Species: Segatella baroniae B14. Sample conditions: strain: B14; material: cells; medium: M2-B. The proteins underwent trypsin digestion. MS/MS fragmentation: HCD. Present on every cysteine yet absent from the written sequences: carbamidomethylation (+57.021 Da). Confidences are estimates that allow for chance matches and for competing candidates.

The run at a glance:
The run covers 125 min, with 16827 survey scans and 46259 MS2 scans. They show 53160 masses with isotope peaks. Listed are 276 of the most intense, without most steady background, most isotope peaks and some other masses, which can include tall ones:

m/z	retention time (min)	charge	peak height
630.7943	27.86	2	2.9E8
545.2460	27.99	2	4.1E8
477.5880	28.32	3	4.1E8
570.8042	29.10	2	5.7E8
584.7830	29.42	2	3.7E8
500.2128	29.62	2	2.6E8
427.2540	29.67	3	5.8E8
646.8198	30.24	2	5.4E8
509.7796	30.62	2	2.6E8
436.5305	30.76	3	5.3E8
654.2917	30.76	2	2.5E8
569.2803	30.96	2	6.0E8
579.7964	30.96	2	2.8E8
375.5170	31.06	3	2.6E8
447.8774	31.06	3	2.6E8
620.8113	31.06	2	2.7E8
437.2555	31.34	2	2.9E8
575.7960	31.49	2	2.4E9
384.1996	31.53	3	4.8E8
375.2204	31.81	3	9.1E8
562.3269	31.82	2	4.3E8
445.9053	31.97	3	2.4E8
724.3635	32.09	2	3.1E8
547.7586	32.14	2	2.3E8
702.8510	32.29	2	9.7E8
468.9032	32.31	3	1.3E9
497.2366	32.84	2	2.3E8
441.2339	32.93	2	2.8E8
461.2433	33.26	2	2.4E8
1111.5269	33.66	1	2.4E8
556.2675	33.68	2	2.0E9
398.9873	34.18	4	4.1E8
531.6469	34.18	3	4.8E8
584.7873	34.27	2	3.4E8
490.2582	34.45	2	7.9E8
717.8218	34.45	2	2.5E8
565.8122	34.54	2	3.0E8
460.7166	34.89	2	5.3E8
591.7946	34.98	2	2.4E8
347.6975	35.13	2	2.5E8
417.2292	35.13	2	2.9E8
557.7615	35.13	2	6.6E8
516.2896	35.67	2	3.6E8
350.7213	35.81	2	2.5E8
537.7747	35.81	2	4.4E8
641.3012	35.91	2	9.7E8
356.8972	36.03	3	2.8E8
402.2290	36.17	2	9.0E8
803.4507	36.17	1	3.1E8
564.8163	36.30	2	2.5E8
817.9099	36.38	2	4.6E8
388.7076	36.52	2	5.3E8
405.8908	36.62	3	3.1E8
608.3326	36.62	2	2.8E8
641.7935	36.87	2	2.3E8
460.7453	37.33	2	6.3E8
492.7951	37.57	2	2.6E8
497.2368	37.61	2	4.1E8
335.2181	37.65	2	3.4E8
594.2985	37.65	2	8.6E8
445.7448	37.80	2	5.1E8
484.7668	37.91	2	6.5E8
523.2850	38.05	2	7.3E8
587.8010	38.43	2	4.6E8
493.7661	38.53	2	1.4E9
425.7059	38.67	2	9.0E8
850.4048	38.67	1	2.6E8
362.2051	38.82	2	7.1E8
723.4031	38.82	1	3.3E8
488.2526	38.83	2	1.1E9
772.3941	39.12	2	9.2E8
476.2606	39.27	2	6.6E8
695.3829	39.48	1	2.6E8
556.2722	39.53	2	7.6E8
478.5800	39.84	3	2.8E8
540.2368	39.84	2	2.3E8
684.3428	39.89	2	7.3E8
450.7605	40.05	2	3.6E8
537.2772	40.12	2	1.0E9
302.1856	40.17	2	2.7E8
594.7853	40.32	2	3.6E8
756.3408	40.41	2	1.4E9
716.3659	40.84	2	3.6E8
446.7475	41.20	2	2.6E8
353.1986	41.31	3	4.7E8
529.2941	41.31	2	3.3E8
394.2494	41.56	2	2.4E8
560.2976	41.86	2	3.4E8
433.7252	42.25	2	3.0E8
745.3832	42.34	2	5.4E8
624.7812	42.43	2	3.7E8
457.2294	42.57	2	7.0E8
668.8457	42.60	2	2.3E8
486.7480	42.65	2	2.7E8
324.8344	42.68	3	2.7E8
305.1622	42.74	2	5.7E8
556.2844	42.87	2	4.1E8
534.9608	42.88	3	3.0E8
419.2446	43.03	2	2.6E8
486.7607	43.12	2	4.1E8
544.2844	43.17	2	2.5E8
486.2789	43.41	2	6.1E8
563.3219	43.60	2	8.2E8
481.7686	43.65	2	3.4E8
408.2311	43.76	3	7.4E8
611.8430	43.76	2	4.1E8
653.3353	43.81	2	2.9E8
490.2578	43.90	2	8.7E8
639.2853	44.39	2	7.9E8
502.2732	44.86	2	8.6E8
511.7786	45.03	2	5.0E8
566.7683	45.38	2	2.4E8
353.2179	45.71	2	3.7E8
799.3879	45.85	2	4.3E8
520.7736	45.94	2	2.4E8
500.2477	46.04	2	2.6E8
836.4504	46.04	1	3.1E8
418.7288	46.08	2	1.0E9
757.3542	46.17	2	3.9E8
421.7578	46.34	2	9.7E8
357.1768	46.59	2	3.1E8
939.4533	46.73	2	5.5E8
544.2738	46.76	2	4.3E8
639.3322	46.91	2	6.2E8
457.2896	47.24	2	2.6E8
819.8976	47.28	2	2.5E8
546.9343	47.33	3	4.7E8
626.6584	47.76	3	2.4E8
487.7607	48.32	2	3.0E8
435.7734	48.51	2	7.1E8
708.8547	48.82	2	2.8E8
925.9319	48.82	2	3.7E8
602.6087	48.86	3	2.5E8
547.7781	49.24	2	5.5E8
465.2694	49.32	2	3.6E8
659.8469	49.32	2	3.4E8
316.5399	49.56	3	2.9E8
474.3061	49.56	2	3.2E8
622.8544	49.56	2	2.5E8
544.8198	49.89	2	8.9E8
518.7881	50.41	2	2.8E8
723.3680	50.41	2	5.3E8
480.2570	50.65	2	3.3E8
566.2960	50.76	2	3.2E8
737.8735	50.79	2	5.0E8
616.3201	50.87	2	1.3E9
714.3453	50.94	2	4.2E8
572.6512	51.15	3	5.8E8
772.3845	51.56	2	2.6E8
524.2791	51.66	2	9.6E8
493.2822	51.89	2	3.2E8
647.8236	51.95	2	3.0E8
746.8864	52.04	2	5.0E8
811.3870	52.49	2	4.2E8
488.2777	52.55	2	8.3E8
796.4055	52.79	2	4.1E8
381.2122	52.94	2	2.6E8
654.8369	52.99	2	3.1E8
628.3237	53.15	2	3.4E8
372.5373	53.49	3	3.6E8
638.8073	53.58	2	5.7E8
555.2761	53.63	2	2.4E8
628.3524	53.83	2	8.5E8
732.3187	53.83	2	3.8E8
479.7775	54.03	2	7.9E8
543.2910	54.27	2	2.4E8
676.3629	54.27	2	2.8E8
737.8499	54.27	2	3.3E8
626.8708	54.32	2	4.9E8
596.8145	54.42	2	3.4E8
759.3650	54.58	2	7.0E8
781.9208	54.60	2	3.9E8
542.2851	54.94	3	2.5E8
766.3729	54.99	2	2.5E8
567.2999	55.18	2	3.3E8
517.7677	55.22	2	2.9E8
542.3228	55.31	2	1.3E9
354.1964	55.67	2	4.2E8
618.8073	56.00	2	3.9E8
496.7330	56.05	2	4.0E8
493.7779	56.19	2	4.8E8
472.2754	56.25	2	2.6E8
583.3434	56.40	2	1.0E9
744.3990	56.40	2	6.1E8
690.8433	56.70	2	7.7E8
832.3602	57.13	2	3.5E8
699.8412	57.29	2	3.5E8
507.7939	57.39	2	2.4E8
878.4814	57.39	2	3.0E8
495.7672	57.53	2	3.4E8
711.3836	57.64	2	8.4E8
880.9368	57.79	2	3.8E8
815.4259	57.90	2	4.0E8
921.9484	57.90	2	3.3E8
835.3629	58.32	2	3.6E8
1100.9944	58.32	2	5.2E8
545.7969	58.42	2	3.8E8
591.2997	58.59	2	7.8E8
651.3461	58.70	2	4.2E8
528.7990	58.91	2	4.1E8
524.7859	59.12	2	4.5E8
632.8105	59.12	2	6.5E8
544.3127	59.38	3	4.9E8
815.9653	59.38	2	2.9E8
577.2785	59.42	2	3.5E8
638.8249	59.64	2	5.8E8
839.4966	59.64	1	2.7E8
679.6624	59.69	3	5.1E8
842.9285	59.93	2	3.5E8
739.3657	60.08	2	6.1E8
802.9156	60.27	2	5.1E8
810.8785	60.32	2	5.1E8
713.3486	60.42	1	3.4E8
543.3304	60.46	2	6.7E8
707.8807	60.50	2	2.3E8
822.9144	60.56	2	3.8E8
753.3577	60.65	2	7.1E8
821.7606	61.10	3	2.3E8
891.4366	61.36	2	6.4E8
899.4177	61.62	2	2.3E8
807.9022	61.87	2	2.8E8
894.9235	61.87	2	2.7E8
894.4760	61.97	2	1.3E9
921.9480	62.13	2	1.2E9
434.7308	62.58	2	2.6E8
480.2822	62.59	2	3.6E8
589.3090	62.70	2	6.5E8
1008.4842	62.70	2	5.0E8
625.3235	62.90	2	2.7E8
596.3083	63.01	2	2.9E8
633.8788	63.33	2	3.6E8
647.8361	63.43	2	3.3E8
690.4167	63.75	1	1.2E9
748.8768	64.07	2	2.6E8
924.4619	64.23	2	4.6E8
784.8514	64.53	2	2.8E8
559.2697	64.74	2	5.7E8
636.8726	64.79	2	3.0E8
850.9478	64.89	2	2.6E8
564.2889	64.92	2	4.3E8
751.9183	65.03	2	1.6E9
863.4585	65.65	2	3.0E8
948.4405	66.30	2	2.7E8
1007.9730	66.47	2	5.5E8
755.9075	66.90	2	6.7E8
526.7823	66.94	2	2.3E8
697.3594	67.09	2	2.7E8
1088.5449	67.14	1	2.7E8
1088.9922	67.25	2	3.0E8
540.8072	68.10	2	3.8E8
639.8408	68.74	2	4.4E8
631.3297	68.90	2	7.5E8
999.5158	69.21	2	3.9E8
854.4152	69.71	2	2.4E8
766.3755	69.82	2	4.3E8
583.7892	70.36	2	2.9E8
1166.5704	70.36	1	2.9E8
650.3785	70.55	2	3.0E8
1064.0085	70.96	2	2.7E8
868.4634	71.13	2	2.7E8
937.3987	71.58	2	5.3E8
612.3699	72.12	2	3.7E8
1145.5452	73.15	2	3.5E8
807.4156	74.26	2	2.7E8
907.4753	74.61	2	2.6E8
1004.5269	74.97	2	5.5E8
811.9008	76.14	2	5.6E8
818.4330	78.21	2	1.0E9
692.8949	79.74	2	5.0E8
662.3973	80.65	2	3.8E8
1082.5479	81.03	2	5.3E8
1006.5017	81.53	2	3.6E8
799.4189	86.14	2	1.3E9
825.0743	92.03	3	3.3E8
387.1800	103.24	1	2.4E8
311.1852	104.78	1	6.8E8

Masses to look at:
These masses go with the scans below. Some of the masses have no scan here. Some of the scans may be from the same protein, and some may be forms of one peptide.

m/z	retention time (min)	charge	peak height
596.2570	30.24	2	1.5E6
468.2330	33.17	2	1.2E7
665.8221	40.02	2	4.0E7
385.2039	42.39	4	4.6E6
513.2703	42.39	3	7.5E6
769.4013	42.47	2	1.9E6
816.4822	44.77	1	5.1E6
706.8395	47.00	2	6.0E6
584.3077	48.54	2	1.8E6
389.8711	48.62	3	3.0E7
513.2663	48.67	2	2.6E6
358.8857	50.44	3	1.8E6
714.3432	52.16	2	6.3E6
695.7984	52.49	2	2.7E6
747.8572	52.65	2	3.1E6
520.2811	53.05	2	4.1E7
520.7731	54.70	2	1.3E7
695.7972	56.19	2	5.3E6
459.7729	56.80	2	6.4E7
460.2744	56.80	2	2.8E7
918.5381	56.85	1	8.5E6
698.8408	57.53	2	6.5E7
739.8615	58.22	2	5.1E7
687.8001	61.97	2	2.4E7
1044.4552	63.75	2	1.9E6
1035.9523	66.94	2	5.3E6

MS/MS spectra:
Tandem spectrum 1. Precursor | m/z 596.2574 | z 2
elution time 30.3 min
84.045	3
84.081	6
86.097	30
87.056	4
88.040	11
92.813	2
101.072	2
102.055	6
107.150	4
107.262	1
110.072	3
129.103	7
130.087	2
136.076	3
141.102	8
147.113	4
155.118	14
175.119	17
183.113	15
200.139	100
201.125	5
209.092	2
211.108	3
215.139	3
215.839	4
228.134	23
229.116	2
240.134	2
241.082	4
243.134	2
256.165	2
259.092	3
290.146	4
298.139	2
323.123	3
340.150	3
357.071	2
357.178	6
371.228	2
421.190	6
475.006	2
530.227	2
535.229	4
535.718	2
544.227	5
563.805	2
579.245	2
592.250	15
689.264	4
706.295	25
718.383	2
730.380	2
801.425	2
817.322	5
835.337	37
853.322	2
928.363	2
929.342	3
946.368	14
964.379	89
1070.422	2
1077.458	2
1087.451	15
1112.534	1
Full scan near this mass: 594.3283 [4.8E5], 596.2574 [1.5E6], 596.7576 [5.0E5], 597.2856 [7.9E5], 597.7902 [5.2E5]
Plausible peptides:
* NIEENGNMDR (99%)
Peak labels: imm(E-H2O) = 84.045 | imm(L/I) = 86.097 | a1 = 87.056 | imm(D) = 88.040 | imm(E) = 102.055 | y1 = 175.119 | a2 = 200.139 | b2-NH3 = 211.108 | internal-IE-CO = 215.139 | b2 = 228.134 | internal-EE-H2O = 241.082 | internal-IE = 243.134 | internal-EE = 259.092 | y2 = 290.146 | b3-NH3 = 340.150 | b3 = 357.178 | y3 = 421.190 | y9-H2O++ = 530.227 | y4 = 535.229 | y5 = 592.250 | y6-NH3 = 689.264 | y6 = 706.295 | y7-H2O = 817.322 | y7 = 835.337 | y8-H2O = 946.368 | y8 = 964.379 | y9 = 1077.458

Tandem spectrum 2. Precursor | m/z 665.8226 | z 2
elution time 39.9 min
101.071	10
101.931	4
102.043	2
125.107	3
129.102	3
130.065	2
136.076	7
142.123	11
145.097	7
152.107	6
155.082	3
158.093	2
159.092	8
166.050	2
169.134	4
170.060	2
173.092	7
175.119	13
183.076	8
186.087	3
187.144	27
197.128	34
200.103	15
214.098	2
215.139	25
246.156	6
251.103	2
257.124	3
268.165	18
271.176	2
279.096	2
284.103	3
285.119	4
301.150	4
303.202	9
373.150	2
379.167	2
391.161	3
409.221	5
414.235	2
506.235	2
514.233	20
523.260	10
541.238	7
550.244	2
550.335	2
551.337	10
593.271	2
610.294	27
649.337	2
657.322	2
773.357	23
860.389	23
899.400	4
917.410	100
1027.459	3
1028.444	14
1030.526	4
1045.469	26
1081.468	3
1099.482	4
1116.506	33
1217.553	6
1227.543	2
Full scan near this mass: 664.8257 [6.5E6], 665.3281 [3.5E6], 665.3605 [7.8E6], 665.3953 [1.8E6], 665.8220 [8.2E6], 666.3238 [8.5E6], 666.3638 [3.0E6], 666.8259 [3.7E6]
Plausible peptides:
* LTAQGSYSNYAR (99%)
Peak labels: imm(Q) = 101.071 | imm(Y) = 136.076 | internal-TA-CO = 145.097 | internal-TA-H2O = 155.082 | y1-NH3 = 158.093 | internal-TA = 173.092 | y1 = 175.119 | internal-QG = 186.087 | a2 = 187.144 | b2-H2O = 197.128 | internal-AQ = 200.103 | b2 = 215.139 | y2 = 246.156 | internal-SY = 251.103 | internal-AQG = 257.124 | b3-H2O = 268.165 | internal-TAQ = 301.150 | y3 = 409.221 | b4 = 414.235 | y4-NH3 = 506.235 | y9-H2O++ = 514.233 | y4 = 523.260 | y10-NH3++ = 550.244 | y5-NH3 = 593.271 | y5 = 610.294 | y6 = 773.357 | y7 = 860.389 | y8-H2O = 899.400 | y8 = 917.410 | y9-H2O = 1027.459 | y9-NH3 = 1028.444 | y9 = 1045.469 | y10-NH3 = 1099.482 | y10 = 1116.506 | y11 = 1217.553

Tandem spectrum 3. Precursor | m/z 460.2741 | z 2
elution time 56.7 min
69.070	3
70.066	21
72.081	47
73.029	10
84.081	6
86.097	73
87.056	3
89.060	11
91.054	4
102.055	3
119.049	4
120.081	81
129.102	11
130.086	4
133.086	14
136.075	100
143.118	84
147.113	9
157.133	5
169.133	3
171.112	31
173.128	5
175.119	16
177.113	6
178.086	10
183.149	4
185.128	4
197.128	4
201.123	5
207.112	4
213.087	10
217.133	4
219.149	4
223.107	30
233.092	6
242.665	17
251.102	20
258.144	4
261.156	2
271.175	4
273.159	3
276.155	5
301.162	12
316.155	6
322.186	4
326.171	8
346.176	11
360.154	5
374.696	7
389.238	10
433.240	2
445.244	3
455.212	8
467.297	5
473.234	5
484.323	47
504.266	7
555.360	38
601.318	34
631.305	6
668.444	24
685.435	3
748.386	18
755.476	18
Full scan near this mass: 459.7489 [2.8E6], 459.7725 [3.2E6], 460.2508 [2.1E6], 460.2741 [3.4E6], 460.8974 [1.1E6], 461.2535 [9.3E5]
Plausible peptides:
* YSIAPVLR isolated at M+1 (99%)
Peak labels: imm(P) = 70.066 | imm(V) = 72.081 | imm(L/I) = 86.097 | imm(Y) = 136.075 | internal-IA-CO = 157.133 | internal-PV-CO = 169.133 | internal-SI-CO = 173.128 | y1 = 175.119 | internal-IA = 185.128 | internal-PV = 197.128 | internal-SI = 201.123 | a2 = 223.107 | b2-H2O = 233.092 | y4++ = 242.665 | b2 = 251.102 | y2-NH3 = 271.175 | b3-H2O = 346.176 | y4-NH3 = 467.297 | y4 = 484.323 | y5 = 555.360 | y6 = 668.444 | y7 = 755.476

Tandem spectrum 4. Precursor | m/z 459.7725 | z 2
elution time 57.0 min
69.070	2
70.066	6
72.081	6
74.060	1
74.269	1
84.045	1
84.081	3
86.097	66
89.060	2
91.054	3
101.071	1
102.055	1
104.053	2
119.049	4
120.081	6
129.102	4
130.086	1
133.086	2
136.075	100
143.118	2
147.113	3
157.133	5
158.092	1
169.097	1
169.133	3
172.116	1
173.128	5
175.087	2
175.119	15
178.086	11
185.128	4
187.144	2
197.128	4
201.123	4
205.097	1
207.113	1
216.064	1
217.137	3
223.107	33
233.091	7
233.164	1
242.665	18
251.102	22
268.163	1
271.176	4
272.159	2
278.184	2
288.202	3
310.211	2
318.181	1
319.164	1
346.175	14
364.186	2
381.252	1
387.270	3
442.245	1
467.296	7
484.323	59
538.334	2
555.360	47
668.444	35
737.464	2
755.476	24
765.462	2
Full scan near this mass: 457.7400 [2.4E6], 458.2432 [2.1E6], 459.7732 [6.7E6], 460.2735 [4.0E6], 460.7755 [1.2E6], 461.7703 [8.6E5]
Plausible peptides:
* YSIAPVLR (99%)
Peak labels: imm(P) = 70.066 | imm(V) = 72.081 | imm(L/I) = 86.097 | imm(Y) = 136.075 | internal-IA-CO = 157.133 | y1-NH3 = 158.092 | internal-AP = 169.097 | internal-PV-CO = 169.133 | internal-SI-CO = 173.128 | y1 = 175.119 | internal-IA = 185.128 | internal-PV = 197.128 | internal-SI = 201.123 | a2 = 223.107 | b2-H2O = 233.091 | y4++ = 242.665 | b2 = 251.102 | internal-APV = 268.163 | y2-NH3 = 271.176 | internal-SIA = 272.159 | y5++ = 278.184 | y2 = 288.202 | internal-PVL = 310.211 | b3-H2O = 346.175 | b3 = 364.186 | y3 = 387.270 | y4-NH3 = 467.296 | y4 = 484.323 | y5-NH3 = 538.334 | y5 = 555.360 | y6 = 668.444 | y7-H2O = 737.464 | y7 = 755.476

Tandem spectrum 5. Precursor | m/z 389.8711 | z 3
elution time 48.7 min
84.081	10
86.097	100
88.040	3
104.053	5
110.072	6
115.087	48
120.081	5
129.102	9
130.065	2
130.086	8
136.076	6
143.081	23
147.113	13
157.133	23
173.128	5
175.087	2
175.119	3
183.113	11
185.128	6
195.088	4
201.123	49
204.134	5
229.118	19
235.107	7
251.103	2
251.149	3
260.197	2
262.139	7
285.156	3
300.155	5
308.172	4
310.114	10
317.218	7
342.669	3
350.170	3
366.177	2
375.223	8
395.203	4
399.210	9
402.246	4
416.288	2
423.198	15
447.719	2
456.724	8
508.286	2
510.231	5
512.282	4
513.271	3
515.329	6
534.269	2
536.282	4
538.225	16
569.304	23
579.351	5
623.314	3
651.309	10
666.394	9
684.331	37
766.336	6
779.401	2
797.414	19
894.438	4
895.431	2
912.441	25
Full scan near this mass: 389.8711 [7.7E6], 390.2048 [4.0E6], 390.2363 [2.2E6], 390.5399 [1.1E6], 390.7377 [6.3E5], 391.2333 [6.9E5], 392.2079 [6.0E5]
Plausible peptides:
* AALDLDGHLDK (99%)
Peak labels: imm(K-NH3) = 84.081 | imm(L/I) = 86.097 | imm(D) = 88.040 | imm(H) = 110.072 | a2 = 115.087 | y1-H2O = 129.102 | y1-NH3 = 130.086 | b2 = 143.081 | y1 = 147.113 | internal-AL-CO = 157.133 | internal-AL = 185.128 | internal-GH = 195.088 | internal-LD-CO = 201.123 | internal-LD = 229.118 | internal-HL = 251.149 | y2 = 262.139 | y5++ = 285.156 | internal-ALD = 300.155 | internal-GHL = 308.172 | internal-DGH = 310.114 | y6++ = 342.669 | internal-HLD = 366.177 | y3 = 375.223 | y7++ = 399.210 | internal-LDGH = 423.198 | y8-H2O++ = 447.719 | y8++ = 456.724 | y4 = 512.282 | y9++ = 513.271 | y5 = 569.304 | y6 = 684.331 | y7-H2O = 779.401 | y7 = 797.414 | y8-H2O = 894.438 | y8 = 912.441

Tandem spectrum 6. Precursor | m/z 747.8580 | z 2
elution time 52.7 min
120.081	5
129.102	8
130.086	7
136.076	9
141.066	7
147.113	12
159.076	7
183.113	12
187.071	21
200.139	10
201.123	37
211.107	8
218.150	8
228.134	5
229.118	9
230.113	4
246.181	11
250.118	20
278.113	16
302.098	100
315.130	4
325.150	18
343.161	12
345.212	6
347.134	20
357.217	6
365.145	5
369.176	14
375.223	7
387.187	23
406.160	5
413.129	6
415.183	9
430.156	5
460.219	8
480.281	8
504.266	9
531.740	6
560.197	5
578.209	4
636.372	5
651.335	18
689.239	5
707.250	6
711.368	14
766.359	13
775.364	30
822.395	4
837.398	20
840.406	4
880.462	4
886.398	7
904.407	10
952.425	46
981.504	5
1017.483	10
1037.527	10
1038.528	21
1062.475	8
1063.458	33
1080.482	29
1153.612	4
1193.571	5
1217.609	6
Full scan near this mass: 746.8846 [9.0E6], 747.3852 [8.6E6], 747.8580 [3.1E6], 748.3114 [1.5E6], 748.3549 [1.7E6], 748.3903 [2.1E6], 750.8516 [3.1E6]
Plausible peptides:
* NYSLIEPGM[+15.9949]EPTK (98%)
Peak labels: y1-H2O = 129.102 | y1-NH3 = 130.086 | imm(Y) = 136.076 | y1 = 147.113 | a2 = 250.118 | b2 = 278.113 | y3 = 345.212 | b3-H2O = 347.134 | b3 = 365.145 | b4-H2O = 460.219 | y7-CH4SO = 711.368 | y7 = 775.364 | y8-CH4SO = 840.406 | y8-H2O = 886.398 | y8 = 904.407 | y9 = 1017.483 | y11-CH4SO = 1153.612 | y11 = 1217.609
Another precursor seems to contribute: ADDIQDADFEEVK (2+), giving b2 = 187.071 | y2 = 246.181 | b3 = 302.098 | y3 = 375.223 | b4 = 415.183 | y4 = 504.266 | y5 = 651.335 | y6 = 766.359 | y7 = 837.398 | y8 = 952.425 | y9 = 1080.482 | y10 = 1193.571

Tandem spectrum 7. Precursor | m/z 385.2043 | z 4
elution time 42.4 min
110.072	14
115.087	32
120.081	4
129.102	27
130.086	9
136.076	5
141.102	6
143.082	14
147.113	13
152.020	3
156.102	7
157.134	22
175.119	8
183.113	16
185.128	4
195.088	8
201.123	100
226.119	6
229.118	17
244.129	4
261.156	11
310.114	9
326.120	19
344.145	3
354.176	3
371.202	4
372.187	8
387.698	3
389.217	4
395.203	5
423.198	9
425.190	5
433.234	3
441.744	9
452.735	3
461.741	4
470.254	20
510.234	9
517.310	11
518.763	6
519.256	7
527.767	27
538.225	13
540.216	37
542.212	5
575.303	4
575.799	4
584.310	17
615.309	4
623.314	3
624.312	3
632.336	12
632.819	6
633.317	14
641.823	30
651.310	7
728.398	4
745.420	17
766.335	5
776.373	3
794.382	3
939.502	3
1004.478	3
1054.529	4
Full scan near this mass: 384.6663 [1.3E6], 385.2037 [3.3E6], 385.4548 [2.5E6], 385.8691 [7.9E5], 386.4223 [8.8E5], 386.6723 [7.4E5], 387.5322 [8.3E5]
Compared with scan 5, the neutral mass is about 370.20 Da heavier. The peaks in common include scan 5's b2 and y1. Shifted by that mass, divided by the ion's charge: that scan's y2 to 632.336 (y5 here), y3 to 745.420 (y6 here), y5 to 939.502 (y8 here), y5++ to 470.254 (y8++ here), y6 to 1054.529 (y9 here).
Plausible peptides:
* AALDLDGHLDKQNK (99%)
Peak labels: imm(H) = 110.072 | a2 = 115.087 | y1-H2O = 129.102 | y1-NH3 = 130.086 | b2 = 143.082 | y1 = 147.113 | internal-AL-CO = 157.134 | internal-AL = 185.128 | internal-GH = 195.088 | internal-LD-CO = 201.123 | internal-LD = 229.118 | y2-NH3 = 244.129 | y2 = 261.156 | internal-DGH = 310.114 | internal-DLD = 344.145 | y3-H2O = 371.202 | y3-NH3 = 372.187 | y3 = 389.217 | internal-LDGH = 423.198 | y7-NH3++ = 433.234 | y7++ = 441.744 | y8-NH3++ = 461.741 | y8++ = 470.254 | y4 = 517.310 | y9-H2O++ = 518.763 | y9-NH3++ = 519.256 | y9++ = 527.767 | b11++ = 575.303 | y10-NH3++ = 575.799 | y10++ = 584.310 | y5-NH3 = 615.309 | y5 = 632.336 | y11-H2O++ = 632.819 | y11++ = 641.823 | y6-NH3 = 728.398 | y6 = 745.420 | y8 = 939.502 | y9 = 1054.529

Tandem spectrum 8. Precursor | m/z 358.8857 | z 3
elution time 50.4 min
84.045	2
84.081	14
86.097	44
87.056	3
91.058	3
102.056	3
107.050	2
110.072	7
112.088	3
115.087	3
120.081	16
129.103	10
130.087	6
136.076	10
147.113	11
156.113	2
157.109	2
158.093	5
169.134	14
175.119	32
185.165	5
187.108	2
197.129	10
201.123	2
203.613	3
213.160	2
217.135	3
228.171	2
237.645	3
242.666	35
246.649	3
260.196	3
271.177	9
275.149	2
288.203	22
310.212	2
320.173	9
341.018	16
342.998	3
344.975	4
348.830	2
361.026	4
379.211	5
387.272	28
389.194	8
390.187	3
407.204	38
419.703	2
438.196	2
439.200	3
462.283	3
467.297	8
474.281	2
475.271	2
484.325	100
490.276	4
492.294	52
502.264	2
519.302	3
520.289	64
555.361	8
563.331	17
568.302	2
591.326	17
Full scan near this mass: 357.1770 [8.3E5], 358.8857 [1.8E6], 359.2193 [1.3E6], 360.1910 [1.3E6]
Relative to scan 4, this peptide measures about 156.10 Da heavier. Recurring here: that scan's y1, y2, y3, y4, y4++ and y5. Moved by the same mass: that scan's b2 to 407.204 (b3 here), b3 to 520.289 (b4 here).
Plausible peptides:
* RYSIAPVLR (99%)
Peak labels: imm(L/I) = 86.097 | imm(R-NH3) = 112.088 | imm(Y) = 136.076 | y1-H2O = 157.109 | y1-NH3 = 158.093 | internal-PV-CO = 169.134 | y1 = 175.119 | internal-VL-CO = 185.165 | internal-PV = 197.129 | internal-SI = 201.123 | internal-VL = 213.160 | y4++ = 242.666 | y2-NH3 = 271.177 | y2 = 288.203 | internal-PVL = 310.212 | b2 = 320.173 | a3 = 379.211 | y3 = 387.272 | b3-H2O = 389.194 | b3 = 407.204 | y4-NH3 = 467.297 | y4 = 484.325 | a4 = 492.294 | b4 = 520.289 | y5 = 555.361 | a5 = 563.331 | b5 = 591.326

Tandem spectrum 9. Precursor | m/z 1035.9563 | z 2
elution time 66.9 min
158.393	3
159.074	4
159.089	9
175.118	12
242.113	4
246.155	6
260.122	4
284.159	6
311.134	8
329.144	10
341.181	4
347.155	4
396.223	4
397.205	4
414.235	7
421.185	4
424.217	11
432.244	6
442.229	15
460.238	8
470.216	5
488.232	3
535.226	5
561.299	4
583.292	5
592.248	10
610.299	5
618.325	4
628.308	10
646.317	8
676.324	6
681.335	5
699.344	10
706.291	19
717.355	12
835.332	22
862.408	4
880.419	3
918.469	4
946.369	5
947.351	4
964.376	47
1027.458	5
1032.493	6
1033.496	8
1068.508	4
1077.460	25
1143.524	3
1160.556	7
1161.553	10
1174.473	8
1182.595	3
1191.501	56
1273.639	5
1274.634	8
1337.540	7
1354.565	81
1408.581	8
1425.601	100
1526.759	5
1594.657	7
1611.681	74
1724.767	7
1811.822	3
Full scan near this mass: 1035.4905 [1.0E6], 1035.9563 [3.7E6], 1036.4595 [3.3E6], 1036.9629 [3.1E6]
Against scan 1, this peptide measures about 879.40 Da heavier. Shared peaks include that scan's y1, y3, y4, y5, y6, y7, y8 and y9.
Plausible peptides:
* TGTSLWAYNIEENGNMDR (90%)
Peak labels: b2 = 159.074 | imm(W) = 159.089 | y1 = 175.118 | b3-H2O = 242.113 | b3 = 260.122 | b4-H2O = 329.144 | b4 = 347.155 | y3 = 421.185 | a5 = 432.244 | b5-H2O = 442.229 | b5 = 460.238 | y4 = 535.226 | y5 = 592.248 | a6 = 618.325 | b6-H2O = 628.308 | b6 = 646.317 | b7-H2O = 699.344 | y6 = 706.291 | b7 = 717.355 | y7 = 835.332 | b8-H2O = 862.408 | b8 = 880.419 | y8-H2O = 946.369 | y8-NH3 = 947.351 | y8 = 964.376 | y9 = 1077.460 | y10-NH3 = 1174.473 | y10 = 1191.501 | y11-NH3 = 1337.540 | y11 = 1354.565 | y12-NH3 = 1408.581 | y12 = 1425.601 | y13-NH3 = 1594.657 | y13 = 1611.681 | y14 = 1724.767

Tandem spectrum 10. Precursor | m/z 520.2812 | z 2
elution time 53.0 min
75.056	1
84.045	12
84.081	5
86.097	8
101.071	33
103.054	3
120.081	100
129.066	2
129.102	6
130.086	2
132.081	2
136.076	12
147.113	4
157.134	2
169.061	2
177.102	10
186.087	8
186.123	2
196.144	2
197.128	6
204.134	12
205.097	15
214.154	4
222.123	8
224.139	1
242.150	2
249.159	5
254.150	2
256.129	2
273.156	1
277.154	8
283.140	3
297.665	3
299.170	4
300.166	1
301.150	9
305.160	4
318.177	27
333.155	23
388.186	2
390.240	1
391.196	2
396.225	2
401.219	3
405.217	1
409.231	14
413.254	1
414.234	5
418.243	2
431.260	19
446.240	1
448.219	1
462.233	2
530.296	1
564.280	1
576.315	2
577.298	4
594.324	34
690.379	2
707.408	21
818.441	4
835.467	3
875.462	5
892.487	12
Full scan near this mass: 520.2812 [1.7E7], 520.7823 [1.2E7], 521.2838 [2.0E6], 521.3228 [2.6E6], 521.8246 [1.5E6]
Plausible peptides:
* FGQIYLNGK (99%)
Peak labels: imm(Q-NH3) = 84.045 | imm(K-NH3) = 84.081 | imm(L/I) = 86.097 | imm(Q) = 101.071 | imm(F) = 120.081 | y1-H2O = 129.102 | y1-NH3 = 130.086 | imm(Y) = 136.076 | y1 = 147.113 | a2 = 177.102 | internal-GQ = 186.087 | y2-H2O = 186.123 | y2 = 204.134 | b2 = 205.097 | internal-QI-CO = 214.154 | internal-QI = 242.150 | internal-IY-CO = 249.159 | internal-IY = 277.154 | y5++ = 297.665 | internal-GQI = 299.170 | y3-H2O = 300.166 | y3-NH3 = 301.150 | a3 = 305.160 | y3 = 318.177 | b3 = 333.155 | internal-IYL = 390.240 | internal-YLN = 391.196 | y4-NH3 = 414.234 | a4 = 418.243 | y4 = 431.260 | b4 = 446.240 | internal-YLNG = 448.219 | internal-GQIY = 462.233 | y5-NH3 = 577.298 | y5 = 594.324 | y6-NH3 = 690.379 | y6 = 707.408 | y7-NH3 = 818.441 | y7 = 835.467 | y8-NH3 = 875.462 | y8 = 892.487

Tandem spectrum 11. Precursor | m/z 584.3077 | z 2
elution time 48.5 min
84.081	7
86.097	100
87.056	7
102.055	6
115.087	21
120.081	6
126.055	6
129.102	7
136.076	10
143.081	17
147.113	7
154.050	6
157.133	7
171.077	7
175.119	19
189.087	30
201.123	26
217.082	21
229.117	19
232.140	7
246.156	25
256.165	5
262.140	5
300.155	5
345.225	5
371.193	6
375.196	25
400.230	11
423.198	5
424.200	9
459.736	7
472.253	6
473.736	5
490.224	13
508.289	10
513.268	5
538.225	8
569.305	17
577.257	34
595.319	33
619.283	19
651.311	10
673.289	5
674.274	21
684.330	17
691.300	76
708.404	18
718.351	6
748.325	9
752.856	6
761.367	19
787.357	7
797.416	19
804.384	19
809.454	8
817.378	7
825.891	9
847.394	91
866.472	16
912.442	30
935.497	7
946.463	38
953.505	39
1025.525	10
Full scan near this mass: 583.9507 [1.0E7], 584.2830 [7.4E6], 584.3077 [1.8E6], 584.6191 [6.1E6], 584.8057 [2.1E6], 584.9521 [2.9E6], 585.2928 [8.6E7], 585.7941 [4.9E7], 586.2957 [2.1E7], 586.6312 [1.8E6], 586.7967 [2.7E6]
The same neutral mass as scan 5, at another charge and at about the same time. Shared peaks include that scan's b2, y1, y2, y5, y6, y7, y8 and y9++.
Plausible peptides:
* AALDLDGHLDK (90%)
Peak labels: imm(K-NH3) = 84.081 | imm(L/I) = 86.097 | a2 = 115.087 | y1-H2O = 129.102 | b2 = 143.081 | y1 = 147.113 | b3 = 256.165 | y2 = 262.140 | internal-ALD = 300.155 | b4 = 371.193 | internal-LDGH = 423.198 | y9++ = 513.268 | y5 = 569.305 | y6 = 684.330 | y7 = 797.416 | y8 = 912.442 | y9 = 1025.525
Another precursor seems to contribute: VESRPYDVLNSDEAR (3+), giving y1 = 175.119 | b2 = 229.117 | y2 = 246.156 | y3 = 375.196 | b4 = 472.253 | y4 = 490.224 | y5 = 577.257 | y6 = 691.300 | y7 = 804.384 | b7 = 847.394 | b8 = 946.463

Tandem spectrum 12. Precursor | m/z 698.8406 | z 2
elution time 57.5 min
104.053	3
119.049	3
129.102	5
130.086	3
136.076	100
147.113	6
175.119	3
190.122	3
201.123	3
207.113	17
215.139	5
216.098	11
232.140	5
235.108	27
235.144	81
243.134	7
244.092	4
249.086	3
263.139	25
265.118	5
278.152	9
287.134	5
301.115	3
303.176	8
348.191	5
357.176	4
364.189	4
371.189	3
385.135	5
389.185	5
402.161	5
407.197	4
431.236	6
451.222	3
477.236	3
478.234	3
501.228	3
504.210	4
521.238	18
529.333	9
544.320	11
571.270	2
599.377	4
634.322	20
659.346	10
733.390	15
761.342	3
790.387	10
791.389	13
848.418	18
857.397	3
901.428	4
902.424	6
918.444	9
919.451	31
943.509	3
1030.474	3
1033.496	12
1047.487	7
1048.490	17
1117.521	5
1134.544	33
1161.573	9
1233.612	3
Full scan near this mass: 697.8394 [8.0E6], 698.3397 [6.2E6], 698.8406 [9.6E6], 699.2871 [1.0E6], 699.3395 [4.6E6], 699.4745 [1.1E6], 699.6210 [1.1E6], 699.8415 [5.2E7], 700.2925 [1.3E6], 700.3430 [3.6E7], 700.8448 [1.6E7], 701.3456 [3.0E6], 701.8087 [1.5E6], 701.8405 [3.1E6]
Plausible peptides:
* YVTNADVLNEMK (99%)
Peak labels: imm(M) = 104.053 | y1-H2O = 129.102 | y1-NH3 = 130.086 | imm(Y) = 136.076 | y1 = 147.113 | internal-VT = 201.123 | internal-TN = 216.098 | a2 = 235.144 | internal-NE = 244.092 | b2 = 263.139 | y2 = 278.152 | internal-TNA = 287.134 | internal-NAD = 301.115 | internal-LNE = 357.176 | b3 = 364.189 | y3-H2O = 389.185 | internal-TNAD = 402.161 | y3 = 407.197 | y8-H2O++ = 451.222 | b4 = 478.234 | y4-NH3 = 504.210 | y4 = 521.238 | y5 = 634.322 | y6 = 733.390 | y7 = 848.418 | y8-NH3 = 902.424 | y8 = 919.451 | y9 = 1033.496 | y10-NH3 = 1117.521 | y10 = 1134.544 | y11 = 1233.612
Another precursor seems to contribute: YALEQMDLQAGR (2+), giving y1 = 175.119 | y2 = 232.140 | b2 = 235.108 | y3 = 303.176 | b3 = 348.191 | y4 = 431.236 | b4 = 477.236 | y5 = 544.320 | y6 = 659.346 | y7 = 790.387 | y8 = 918.444 | y9 = 1047.487

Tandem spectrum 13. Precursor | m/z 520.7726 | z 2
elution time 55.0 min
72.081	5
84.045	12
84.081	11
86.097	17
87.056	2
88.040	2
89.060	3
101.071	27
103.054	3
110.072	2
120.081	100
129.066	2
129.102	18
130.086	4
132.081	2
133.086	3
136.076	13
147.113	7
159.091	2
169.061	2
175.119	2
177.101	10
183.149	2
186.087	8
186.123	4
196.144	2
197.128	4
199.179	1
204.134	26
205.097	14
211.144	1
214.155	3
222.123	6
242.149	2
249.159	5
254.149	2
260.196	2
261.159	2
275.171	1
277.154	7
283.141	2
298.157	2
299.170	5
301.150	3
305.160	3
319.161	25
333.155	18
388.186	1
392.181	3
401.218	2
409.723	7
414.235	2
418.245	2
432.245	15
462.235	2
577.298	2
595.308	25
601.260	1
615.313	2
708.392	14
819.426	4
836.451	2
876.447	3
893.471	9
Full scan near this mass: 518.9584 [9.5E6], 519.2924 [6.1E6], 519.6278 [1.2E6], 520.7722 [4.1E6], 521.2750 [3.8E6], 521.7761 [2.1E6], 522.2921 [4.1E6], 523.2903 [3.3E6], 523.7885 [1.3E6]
Compared with scan 10, this peptide measures about 0.98 Da heavier. The peaks in common include that scan's b2, b3, y1 and y2. Shifted by that mass, divided by the ion's charge: that scan's y3 to 319.161, y4 to 432.245, y5 to 595.308, y5++ to 298.157, y6 to 708.392.
Plausible peptides:
* FGQIYLN[+0.9840]GK (99%)
Peak labels: imm(Q-NH3) = 84.045 | imm(K-NH3) = 84.081 | imm(L/I) = 86.097 | imm(Q) = 101.071 | imm(F) = 120.081 | y1-H2O = 129.102 | y1-NH3 = 130.086 | imm(Y) = 136.076 | y1 = 147.113 | a2 = 177.101 | internal-GQ = 186.087 | y2-H2O = 186.123 | y2 = 204.134 | b2 = 205.097 | internal-QI-CO = 214.155 | internal-QI = 242.149 | internal-IY-CO = 249.159 | internal-IY = 277.154 | y5++ = 298.157 | internal-GQI = 299.170 | y3-H2O = 301.150 | a3 = 305.160 | y3 = 319.161 | b3 = 333.155 | internal-YLN[+0.9840] = 392.181 | y4-H2O = 414.235 | y4 = 432.245 | internal-GQIY = 462.235 | y5 = 595.308 | y6 = 708.392 | y7-NH3 = 819.426 | y7 = 836.451 | y8-NH3 = 876.447 | y8 = 893.471

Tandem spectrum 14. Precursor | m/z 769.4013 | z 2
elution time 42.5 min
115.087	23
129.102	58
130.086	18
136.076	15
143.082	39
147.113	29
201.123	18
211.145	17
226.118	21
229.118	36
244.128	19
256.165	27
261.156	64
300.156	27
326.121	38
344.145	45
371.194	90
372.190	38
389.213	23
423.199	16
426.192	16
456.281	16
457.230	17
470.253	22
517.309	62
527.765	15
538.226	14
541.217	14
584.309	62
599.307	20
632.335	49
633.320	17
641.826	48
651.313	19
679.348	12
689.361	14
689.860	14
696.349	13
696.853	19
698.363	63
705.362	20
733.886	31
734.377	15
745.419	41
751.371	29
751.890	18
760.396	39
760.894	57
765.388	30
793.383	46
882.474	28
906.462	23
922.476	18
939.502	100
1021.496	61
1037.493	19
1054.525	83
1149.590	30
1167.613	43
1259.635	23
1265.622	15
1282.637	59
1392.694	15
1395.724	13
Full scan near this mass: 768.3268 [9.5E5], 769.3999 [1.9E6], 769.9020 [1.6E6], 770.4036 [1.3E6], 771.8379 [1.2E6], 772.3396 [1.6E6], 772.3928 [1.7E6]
The same neutral mass as scan 7, at another charge and at about the same time. Recurring here: scan 7's y5, y6, y8, y8++, y9, y9++, y10++ and y11++.
Plausible peptides:
* AALDLDGHLDKQNK (99%)
Peak labels: a2 = 115.087 | y1-H2O = 129.102 | y1-NH3 = 130.086 | b2 = 143.082 | y1 = 147.113 | internal-LD-CO = 201.123 | internal-LD = 229.118 | y2-NH3 = 244.128 | b3 = 256.165 | y2 = 261.156 | internal-ALD = 300.156 | internal-DLD = 344.145 | b4 = 371.194 | y3-NH3 = 372.190 | y3 = 389.213 | internal-LDGH = 423.199 | internal-LDLD = 457.230 | y8++ = 470.253 | y4 = 517.309 | y9++ = 527.765 | y10++ = 584.309 | b6 = 599.307 | y5 = 632.335 | y11++ = 641.826 | y12-H2O++ = 689.361 | y12-H2O++ iso1 = 689.860 | b13++ = 696.349 | b13++ iso1 = 696.853 | y12++ = 698.363 | y13++ = 733.886 | y6 = 745.419 | precursor-H2O++ = 760.396 | precursor-NH3++ = 760.894 | a8 = 765.388 | b8 = 793.383 | y7 = 882.474 | b9 = 906.462 | y8-NH3 = 922.476 | y8 = 939.502 | b10 = 1021.496 | y9-NH3 = 1037.493 | y9 = 1054.525 | b11 = 1149.590 | y10 = 1167.613 | b12-H2O = 1259.635 | y11-NH3 = 1265.622 | y11 = 1282.637 | y12 = 1395.724

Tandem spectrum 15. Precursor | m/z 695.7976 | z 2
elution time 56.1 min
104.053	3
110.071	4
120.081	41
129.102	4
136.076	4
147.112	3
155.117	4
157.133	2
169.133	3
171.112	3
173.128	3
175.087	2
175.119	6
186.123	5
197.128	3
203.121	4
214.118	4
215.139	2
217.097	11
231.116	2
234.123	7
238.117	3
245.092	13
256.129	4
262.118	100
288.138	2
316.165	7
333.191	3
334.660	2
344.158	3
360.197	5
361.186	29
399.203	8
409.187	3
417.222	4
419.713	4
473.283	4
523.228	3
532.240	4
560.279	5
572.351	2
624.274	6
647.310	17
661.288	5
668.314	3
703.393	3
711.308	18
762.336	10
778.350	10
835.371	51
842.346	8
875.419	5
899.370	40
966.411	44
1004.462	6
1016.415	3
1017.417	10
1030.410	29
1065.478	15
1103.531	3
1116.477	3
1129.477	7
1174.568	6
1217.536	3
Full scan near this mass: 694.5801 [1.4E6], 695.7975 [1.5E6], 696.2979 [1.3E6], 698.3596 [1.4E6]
Plausible peptides:
* FNVMGMSTNSM[+15.9949]R (99%)
Peak labels: imm(M) = 104.053 | imm(F) = 120.081 | y1 = 175.119 | internal-NV-CO = 186.123 | internal-VM-CO = 203.121 | internal-NV = 214.118 | internal-VM = 231.116 | a2 = 234.123 | b2-NH3 = 245.092 | b2 = 262.118 | internal-VMG = 288.138 | a3 = 333.191 | b3-NH3 = 344.158 | b3 = 361.186 | y3 = 409.187 | y4 = 523.228 | y5-CH4SO = 560.279 | y5 = 624.274 | y6-CH4SO = 647.310 | y6 = 711.308 | y7-CH4SO = 778.350 | y8-CH4SO = 835.371 | y7 = 842.346 | y8 = 899.370 | y9-CH4SO = 966.411 | y9 = 1030.410 | y10-CH4SO = 1065.478 | y10 = 1129.477
Another precursor seems to contribute: GSPTFGQHVAVELTEDNQR (3+), giving y3 = 417.222 | y5 = 661.288 | y6 = 762.336 | y7 = 875.419 | y8 = 1004.462 | y9 = 1103.531 | y10 = 1174.568

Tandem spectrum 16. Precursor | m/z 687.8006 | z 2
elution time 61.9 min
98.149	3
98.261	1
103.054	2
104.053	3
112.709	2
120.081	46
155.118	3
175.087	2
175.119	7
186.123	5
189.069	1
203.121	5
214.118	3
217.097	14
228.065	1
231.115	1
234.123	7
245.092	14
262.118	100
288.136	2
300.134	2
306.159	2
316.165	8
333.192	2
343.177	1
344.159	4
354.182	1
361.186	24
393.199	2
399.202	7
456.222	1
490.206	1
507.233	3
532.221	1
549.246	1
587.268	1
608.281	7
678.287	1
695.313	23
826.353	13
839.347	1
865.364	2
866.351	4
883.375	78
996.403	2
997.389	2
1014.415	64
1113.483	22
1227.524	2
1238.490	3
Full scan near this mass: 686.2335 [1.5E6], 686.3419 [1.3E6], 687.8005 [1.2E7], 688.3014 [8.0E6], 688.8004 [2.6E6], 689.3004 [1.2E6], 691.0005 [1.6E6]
Against scan 15, the neutral mass is about 15.99 Da lighter. The peaks in common include that scan's b2, b3 and y1. Moved by the same mass: that scan's y4 to 507.233, y5 to 608.281, y6 to 695.313, y7 to 826.353, y8 to 883.375.
Plausible peptides:
* FNVMGMSTNSMR (99%)
Peak labels: imm(M) = 104.053 | imm(F) = 120.081 | y1 = 175.119 | internal-NV-CO = 186.123 | internal-MG = 189.069 | internal-VM-CO = 203.121 | internal-NV = 214.118 | internal-VM = 231.115 | a2 = 234.123 | b2-NH3 = 245.092 | b2 = 262.118 | internal-VMG = 288.136 | y2 = 306.159 | a3 = 333.192 | b3-H2O = 343.177 | b3-NH3 = 344.159 | b3 = 361.186 | y4-NH3 = 490.206 | y4 = 507.233 | b5-NH3 = 532.221 | b5 = 549.246 | y5 = 608.281 | y6-NH3 = 678.287 | y6 = 695.313 | y7 = 826.353 | y8-H2O = 865.364 | y8-NH3 = 866.351 | y8 = 883.375 | y9-H2O = 996.403 | y9-NH3 = 997.389 | y9 = 1014.415 | y10 = 1113.483 | y11 = 1227.524

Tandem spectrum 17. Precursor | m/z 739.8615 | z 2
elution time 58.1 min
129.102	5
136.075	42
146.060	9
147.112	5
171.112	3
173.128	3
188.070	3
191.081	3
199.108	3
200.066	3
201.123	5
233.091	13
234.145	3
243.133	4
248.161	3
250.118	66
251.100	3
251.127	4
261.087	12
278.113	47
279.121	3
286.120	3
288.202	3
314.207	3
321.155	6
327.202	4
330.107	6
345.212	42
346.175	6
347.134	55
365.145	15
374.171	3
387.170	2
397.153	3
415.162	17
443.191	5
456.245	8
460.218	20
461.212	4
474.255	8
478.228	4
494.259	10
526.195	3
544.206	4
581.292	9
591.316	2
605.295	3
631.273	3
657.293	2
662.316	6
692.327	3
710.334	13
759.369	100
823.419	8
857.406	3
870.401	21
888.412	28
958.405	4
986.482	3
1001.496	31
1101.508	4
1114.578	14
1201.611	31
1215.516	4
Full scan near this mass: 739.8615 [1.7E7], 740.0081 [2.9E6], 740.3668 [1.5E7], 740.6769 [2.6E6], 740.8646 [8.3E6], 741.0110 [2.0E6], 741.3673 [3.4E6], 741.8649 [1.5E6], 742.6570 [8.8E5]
Against scan 6, the neutral mass is about 15.99 Da lighter. Shared peaks include that scan's b2, b3, y1 and y3. Moved by the same mass: that scan's y7 to 759.369, y8 to 888.412, y9 to 1001.496, y11 to 1201.611.
Plausible peptides:
* NYSLIEPGMEPTK (99%)
Peak labels: y1-H2O = 129.102 | imm(Y) = 136.075 | y1 = 147.112 | internal-PT-CO = 171.112 | internal-SL-CO = 173.128 | internal-PT = 199.108 | internal-SL = 201.123 | internal-YS-H2O = 233.091 | internal-IE = 243.133 | y2 = 248.161 | a2 = 250.118 | internal-YS = 251.100 | b2-NH3 = 261.087 | b2 = 278.113 | internal-PGM = 286.120 | internal-SLI = 314.207 | y3-H2O = 327.202 | y3 = 345.212 | b3-H2O = 347.134 | b3 = 365.145 | internal-EPGM = 415.162 | y4-H2O = 456.245 | b4-H2O = 460.218 | y4 = 474.255 | b4 = 478.228 | b5 = 591.316 | y5 = 605.295 | y6 = 662.316 | y7 = 759.369 | b8-NH3 = 857.406 | y8-H2O = 870.401 | y8 = 888.412 | y9 = 1001.496 | y10 = 1114.578 | y11 = 1201.611

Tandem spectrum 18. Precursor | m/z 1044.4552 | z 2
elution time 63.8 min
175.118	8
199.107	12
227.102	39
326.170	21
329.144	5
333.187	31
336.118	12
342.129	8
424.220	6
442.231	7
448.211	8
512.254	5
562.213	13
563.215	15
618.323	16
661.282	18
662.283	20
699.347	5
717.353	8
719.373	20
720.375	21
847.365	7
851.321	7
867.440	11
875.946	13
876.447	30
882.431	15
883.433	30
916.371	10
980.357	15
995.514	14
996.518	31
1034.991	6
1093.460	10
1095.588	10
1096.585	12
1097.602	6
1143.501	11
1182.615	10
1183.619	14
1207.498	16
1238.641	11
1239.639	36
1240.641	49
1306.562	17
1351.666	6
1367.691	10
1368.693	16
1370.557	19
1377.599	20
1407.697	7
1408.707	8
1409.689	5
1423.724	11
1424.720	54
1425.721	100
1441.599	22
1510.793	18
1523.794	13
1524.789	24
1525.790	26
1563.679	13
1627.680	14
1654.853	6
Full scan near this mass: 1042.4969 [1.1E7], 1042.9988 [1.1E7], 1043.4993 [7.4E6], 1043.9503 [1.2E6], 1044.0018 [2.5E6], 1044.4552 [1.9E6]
Plausible peptides:
* TGTSLWAYNIEENGNM[+15.9949]DR isolated at M+1 (90%)
Peak labels: y1 = 175.118 | b4-H2O = 329.144 | b5-H2O = 442.231 | b7-H2O = 699.347 | b7 = 717.353 | y7 = 851.321 | y8-CH4SO = 916.371 | y8 = 980.357 | y9 = 1093.460 | y10-CH4SO = 1143.501 | y10 = 1207.498 | y11-CH4SO = 1306.562 | y11 = 1370.557 | y12-CH4SO = 1377.599 | y12 = 1441.599 | y13-CH4SO = 1563.679 | y13 = 1627.680

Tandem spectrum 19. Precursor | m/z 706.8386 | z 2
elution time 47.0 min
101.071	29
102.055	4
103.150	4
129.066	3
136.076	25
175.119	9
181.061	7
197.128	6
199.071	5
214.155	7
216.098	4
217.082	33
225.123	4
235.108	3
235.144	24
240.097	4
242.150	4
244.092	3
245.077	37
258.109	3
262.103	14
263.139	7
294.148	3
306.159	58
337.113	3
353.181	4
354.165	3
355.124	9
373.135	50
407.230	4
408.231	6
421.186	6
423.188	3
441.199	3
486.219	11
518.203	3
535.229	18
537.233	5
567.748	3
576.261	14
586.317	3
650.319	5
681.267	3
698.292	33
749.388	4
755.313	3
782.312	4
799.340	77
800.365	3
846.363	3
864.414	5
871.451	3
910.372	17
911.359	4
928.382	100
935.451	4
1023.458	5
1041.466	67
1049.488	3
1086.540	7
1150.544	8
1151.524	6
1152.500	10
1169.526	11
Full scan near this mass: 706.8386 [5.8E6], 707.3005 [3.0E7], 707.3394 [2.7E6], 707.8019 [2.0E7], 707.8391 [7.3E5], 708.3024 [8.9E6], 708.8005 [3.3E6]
Against scan 12, the neutral mass is about 16.00 Da heavier. Shared peaks include that scan's b2. Shifted by that mass: that scan's y2 to 294.148, y3 to 423.188, y4 to 537.233, y5 to 650.319, y6 to 749.388.
Plausible peptides:
* YVTNADVLNEM[+15.9949]K (90%)
Peak labels: imm(E) = 102.055 | imm(Y) = 136.076 | a2 = 235.144 | b2 = 263.139 | y2 = 294.148 | y3 = 423.188 | y4 = 537.233 | y5-CH4SO = 586.317 | y5 = 650.319 | y6 = 749.388 | y7 = 864.414 | y8-CH4SO = 871.451 | y8 = 935.451 | y9 = 1049.488 | y10-CH4SO = 1086.540 | y10 = 1150.544
Another precursor seems to contribute: DEQLETYNDMR (2+), giving y1 = 175.119 | b2 = 245.077 | y2 = 306.159 | b3 = 373.135 | y3 = 421.186 | b4 = 486.219 | y4 = 535.229 | y5 = 698.292 | y6 = 799.340 | y7 = 928.382 | y8 = 1041.466 | y9 = 1169.526

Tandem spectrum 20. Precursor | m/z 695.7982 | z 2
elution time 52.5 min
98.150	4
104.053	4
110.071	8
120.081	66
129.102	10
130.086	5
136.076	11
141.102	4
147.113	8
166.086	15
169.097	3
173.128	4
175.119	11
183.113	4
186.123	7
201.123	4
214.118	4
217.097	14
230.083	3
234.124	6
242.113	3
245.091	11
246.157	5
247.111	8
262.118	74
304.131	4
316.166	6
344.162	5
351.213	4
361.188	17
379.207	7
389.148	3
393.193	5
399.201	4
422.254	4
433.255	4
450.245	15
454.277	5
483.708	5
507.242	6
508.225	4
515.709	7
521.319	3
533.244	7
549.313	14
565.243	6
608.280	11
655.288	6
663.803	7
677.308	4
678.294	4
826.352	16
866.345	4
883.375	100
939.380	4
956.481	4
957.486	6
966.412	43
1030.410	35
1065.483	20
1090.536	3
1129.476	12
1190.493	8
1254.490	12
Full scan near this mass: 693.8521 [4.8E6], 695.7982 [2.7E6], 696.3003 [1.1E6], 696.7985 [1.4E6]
Same precursor as scan 15, but 4 min earlier. A modification may sit on another residue here, which would move the fragments between the two sites. The peaks in common include that scan's b2, b3, y1, y9 and y10.
Plausible peptides:
* FNVM[+15.9949]GMSTNSMR (99%)
Peak labels: imm(M) = 104.053 | imm(F) = 120.081 | y1 = 175.119 | internal-NV-CO = 186.123 | internal-NV = 214.118 | a2 = 234.124 | b2-NH3 = 245.091 | internal-VM[+15.9949] = 247.111 | b2 = 262.118 | internal-VM[+15.9949]G = 304.131 | b3-NH3 = 344.162 | b3 = 361.188 | y3 = 393.193 | y9-CH4SO++ = 483.708 | b4 = 508.225 | y9++ = 515.709 | b5 = 565.243 | y5 = 608.280 | precursor-CH4SO++ = 663.803 | y6-H2O = 677.308 | y7 = 826.352 | b8-H2O = 866.345 | y8 = 883.375 | y9-CH4SO = 966.412 | y9 = 1030.410 | y10-CH4SO = 1065.483 | y10 = 1129.476

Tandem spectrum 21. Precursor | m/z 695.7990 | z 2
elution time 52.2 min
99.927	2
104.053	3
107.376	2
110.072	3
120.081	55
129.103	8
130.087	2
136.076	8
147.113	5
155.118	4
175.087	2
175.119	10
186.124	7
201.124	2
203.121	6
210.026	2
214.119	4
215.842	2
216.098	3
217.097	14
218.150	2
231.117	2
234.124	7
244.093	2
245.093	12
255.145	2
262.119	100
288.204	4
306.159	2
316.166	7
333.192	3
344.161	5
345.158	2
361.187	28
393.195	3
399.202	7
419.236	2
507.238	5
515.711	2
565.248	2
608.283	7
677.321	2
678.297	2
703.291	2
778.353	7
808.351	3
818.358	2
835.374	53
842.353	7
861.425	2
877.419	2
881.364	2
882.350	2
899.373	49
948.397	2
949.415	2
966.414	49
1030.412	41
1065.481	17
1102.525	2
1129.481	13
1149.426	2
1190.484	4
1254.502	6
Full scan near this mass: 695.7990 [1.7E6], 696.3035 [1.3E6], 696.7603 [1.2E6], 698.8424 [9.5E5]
Same precursor as scan 20 and at about the same time. A modification may sit on another residue here, which would move the fragments between the two sites. Shared peaks include that scan's b2, b3, y1, y3, y5, y9, y9++ and y10.
Plausible peptides:
* FNVMGM[+15.9949]STNSMR (99%)
Peak labels: imm(M) = 104.053 | imm(F) = 120.081 | y1 = 175.119 | internal-NV-CO = 186.124 | internal-VM-CO = 203.121 | internal-NV = 214.119 | internal-TN = 216.098 | internal-VM = 231.117 | a2 = 234.124 | b2-NH3 = 245.093 | b2 = 262.119 | y2 = 306.159 | a3 = 333.192 | b3-NH3 = 344.161 | internal-NVM = 345.158 | b3 = 361.187 | y3 = 393.195 | y4 = 507.238 | y9++ = 515.711 | y10++ = 565.248 | y5 = 608.283 | y7-CH4SO = 778.353 | y8-CH4SO = 835.374 | y7 = 842.353 | y8-H2O = 881.364 | y8-NH3 = 882.350 | y8 = 899.373 | y9-CH4SO = 966.414 | y9 = 1030.412 | y10-CH4SO = 1065.481 | y10 = 1129.481

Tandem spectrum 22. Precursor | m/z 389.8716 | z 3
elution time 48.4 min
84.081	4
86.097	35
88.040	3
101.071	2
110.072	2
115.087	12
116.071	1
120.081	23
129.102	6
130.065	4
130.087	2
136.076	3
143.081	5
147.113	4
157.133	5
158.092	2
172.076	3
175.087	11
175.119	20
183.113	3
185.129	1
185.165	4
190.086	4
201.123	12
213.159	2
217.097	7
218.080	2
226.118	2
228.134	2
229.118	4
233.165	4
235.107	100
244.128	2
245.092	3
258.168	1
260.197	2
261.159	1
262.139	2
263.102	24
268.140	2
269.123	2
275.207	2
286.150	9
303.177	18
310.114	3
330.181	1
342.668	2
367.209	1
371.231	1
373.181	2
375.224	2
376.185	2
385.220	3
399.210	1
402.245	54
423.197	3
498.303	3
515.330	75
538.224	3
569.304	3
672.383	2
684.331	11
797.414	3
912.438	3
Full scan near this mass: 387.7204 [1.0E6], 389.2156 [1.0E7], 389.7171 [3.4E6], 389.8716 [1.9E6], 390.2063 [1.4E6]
Same precursor as scan 5 and at about the same time. The peaks in common include scan 5's y2, y3, y5, y6, y6++, y7, y7++ and y8.
Plausible peptides:
* AALDLDGHLDK (99%)
Peak labels: imm(K-NH3) = 84.081 | imm(L/I) = 86.097 | imm(D) = 88.040 | imm(H) = 110.072 | a2 = 115.087 | y1-H2O = 129.102 | y1-NH3 = 130.087 | b2 = 143.081 | y1 = 147.113 | y2-H2O = 244.128 | y2 = 262.139 | y6++ = 342.668 | y3 = 375.224 | y7++ = 399.210 | y5 = 569.304 | y6 = 684.331 | y7 = 797.414 | y8 = 912.438

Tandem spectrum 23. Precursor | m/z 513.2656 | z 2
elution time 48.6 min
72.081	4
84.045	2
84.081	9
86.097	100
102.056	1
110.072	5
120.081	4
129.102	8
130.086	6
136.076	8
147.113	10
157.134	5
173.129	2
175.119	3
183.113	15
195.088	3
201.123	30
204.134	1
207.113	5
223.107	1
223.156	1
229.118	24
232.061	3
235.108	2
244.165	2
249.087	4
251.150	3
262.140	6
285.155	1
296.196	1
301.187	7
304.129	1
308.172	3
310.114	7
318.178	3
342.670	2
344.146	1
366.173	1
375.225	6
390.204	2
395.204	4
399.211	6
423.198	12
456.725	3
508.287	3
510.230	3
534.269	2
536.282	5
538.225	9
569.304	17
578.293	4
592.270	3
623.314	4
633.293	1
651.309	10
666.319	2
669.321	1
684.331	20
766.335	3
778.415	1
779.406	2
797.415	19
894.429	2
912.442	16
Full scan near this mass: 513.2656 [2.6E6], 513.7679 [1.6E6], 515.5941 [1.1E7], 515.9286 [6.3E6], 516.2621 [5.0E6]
Relative to scan 5, this peptide measures about 142.07 Da lighter. The peaks in common include scan 5's y5, y5++, y6, y6++, y7, y7++, y8 and y8++.
Plausible peptides:
* LDLDGHLDK (99%)
Peak labels: imm(K-NH3) = 84.081 | imm(L/I) = 86.097 | imm(H) = 110.072 | y1-H2O = 129.102 | y1-NH3 = 130.086 | y1 = 147.113 | internal-GH = 195.088 | a2 = 201.123 | internal-HL-CO = 223.156 | b2 = 229.118 | internal-HL = 251.150 | y2 = 262.140 | y5++ = 285.155 | internal-GHL = 308.172 | internal-DGH = 310.114 | y6++ = 342.670 | internal-DLD = 344.146 | y3 = 375.225 | y7-H2O++ = 390.204 | y7++ = 399.211 | internal-LDGH = 423.198 | y8++ = 456.725 | y5 = 569.304 | a6 = 623.314 | b6-H2O = 633.293 | b6 = 651.309 | y6-H2O = 666.319 | y6 = 684.331 | y7-H2O = 779.406 | y7 = 797.415 | y8-H2O = 894.429 | y8 = 912.442

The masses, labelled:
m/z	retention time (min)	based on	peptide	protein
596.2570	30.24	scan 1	NIEENGNMDR	TonB-dependent siderophore receptor (D8DUF8)
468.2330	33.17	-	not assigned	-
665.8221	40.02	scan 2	LTAQGSYSNYAR	TonB-dependent siderophore receptor (D8DUF8)
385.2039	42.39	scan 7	AALDLDGHLDKQNK	TonB-dependent siderophore receptor (D8DUF8)
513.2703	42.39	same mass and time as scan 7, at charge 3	AALDLDGHLDKQNK	TonB-dependent siderophore receptor (D8DUF8)
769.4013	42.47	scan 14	AALDLDGHLDKQNK	TonB-dependent siderophore receptor (D8DUF8)
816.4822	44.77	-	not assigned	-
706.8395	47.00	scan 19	YVTNADVLNEM[+15.9949]K	TonB-dependent siderophore receptor (D8DUF8)
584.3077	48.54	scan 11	AALDLDGHLDK	TonB-dependent siderophore receptor (D8DUF8)
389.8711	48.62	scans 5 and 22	AALDLDGHLDK	TonB-dependent siderophore receptor (D8DUF8)
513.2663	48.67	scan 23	LDLDGHLDK	TonB-dependent siderophore receptor (D8DUF8)
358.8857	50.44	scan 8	RYSIAPVLR	TonB-dependent siderophore receptor (D8DUF8)
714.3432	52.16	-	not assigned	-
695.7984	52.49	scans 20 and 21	FNVM[+15.9949]GMSTNSMR	TonB-dependent siderophore receptor (D8DUF8)
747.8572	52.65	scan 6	NYSLIEPGM[+15.9949]EPTK	TonB-dependent siderophore receptor (D8DUF8)
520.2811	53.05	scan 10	FGQIYLNGK	TonB-dependent siderophore receptor (D8DUF8)
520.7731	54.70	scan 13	FGQIYLN[+0.9840]GK	TonB-dependent siderophore receptor (D8DUF8)
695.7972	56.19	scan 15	FNVMGMSTNSM[+15.9949]R	TonB-dependent siderophore receptor (D8DUF8)
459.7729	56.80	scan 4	YSIAPVLR	TonB-dependent siderophore receptor (D8DUF8)
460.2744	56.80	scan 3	YSIAPVLR isolated at M+1	TonB-dependent siderophore receptor (D8DUF8)
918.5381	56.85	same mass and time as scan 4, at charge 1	YSIAPVLR	TonB-dependent siderophore receptor (D8DUF8)
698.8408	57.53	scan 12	YVTNADVLNEMK	TonB-dependent siderophore receptor (D8DUF8)
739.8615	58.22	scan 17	NYSLIEPGMEPTK	TonB-dependent siderophore receptor (D8DUF8)
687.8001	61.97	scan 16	FNVMGMSTNSMR	TonB-dependent siderophore receptor (D8DUF8)
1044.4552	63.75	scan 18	TGTSLWAYNIEENGNM[+15.9949]DR isolated at M+1	TonB-dependent siderophore receptor (D8DUF8)
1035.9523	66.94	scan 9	TGTSLWAYNIEENGNMDR	TonB-dependent siderophore receptor (D8DUF8)

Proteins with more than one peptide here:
- Scans 1, 2, 3, 4, 5, 6, 7, 8, 9, 10, 11, 12, 13, 14, 15, 16, 17, 18, 19, 20, 21, 22 and 23: 12 peptides of TonB-dependent siderophore receptor (PBR_0438, D8DUF8, Segatella baroniae). These scans cover residues 201-214, 219-230, 237-245, 285-297 and 317-367 of its 728 residues.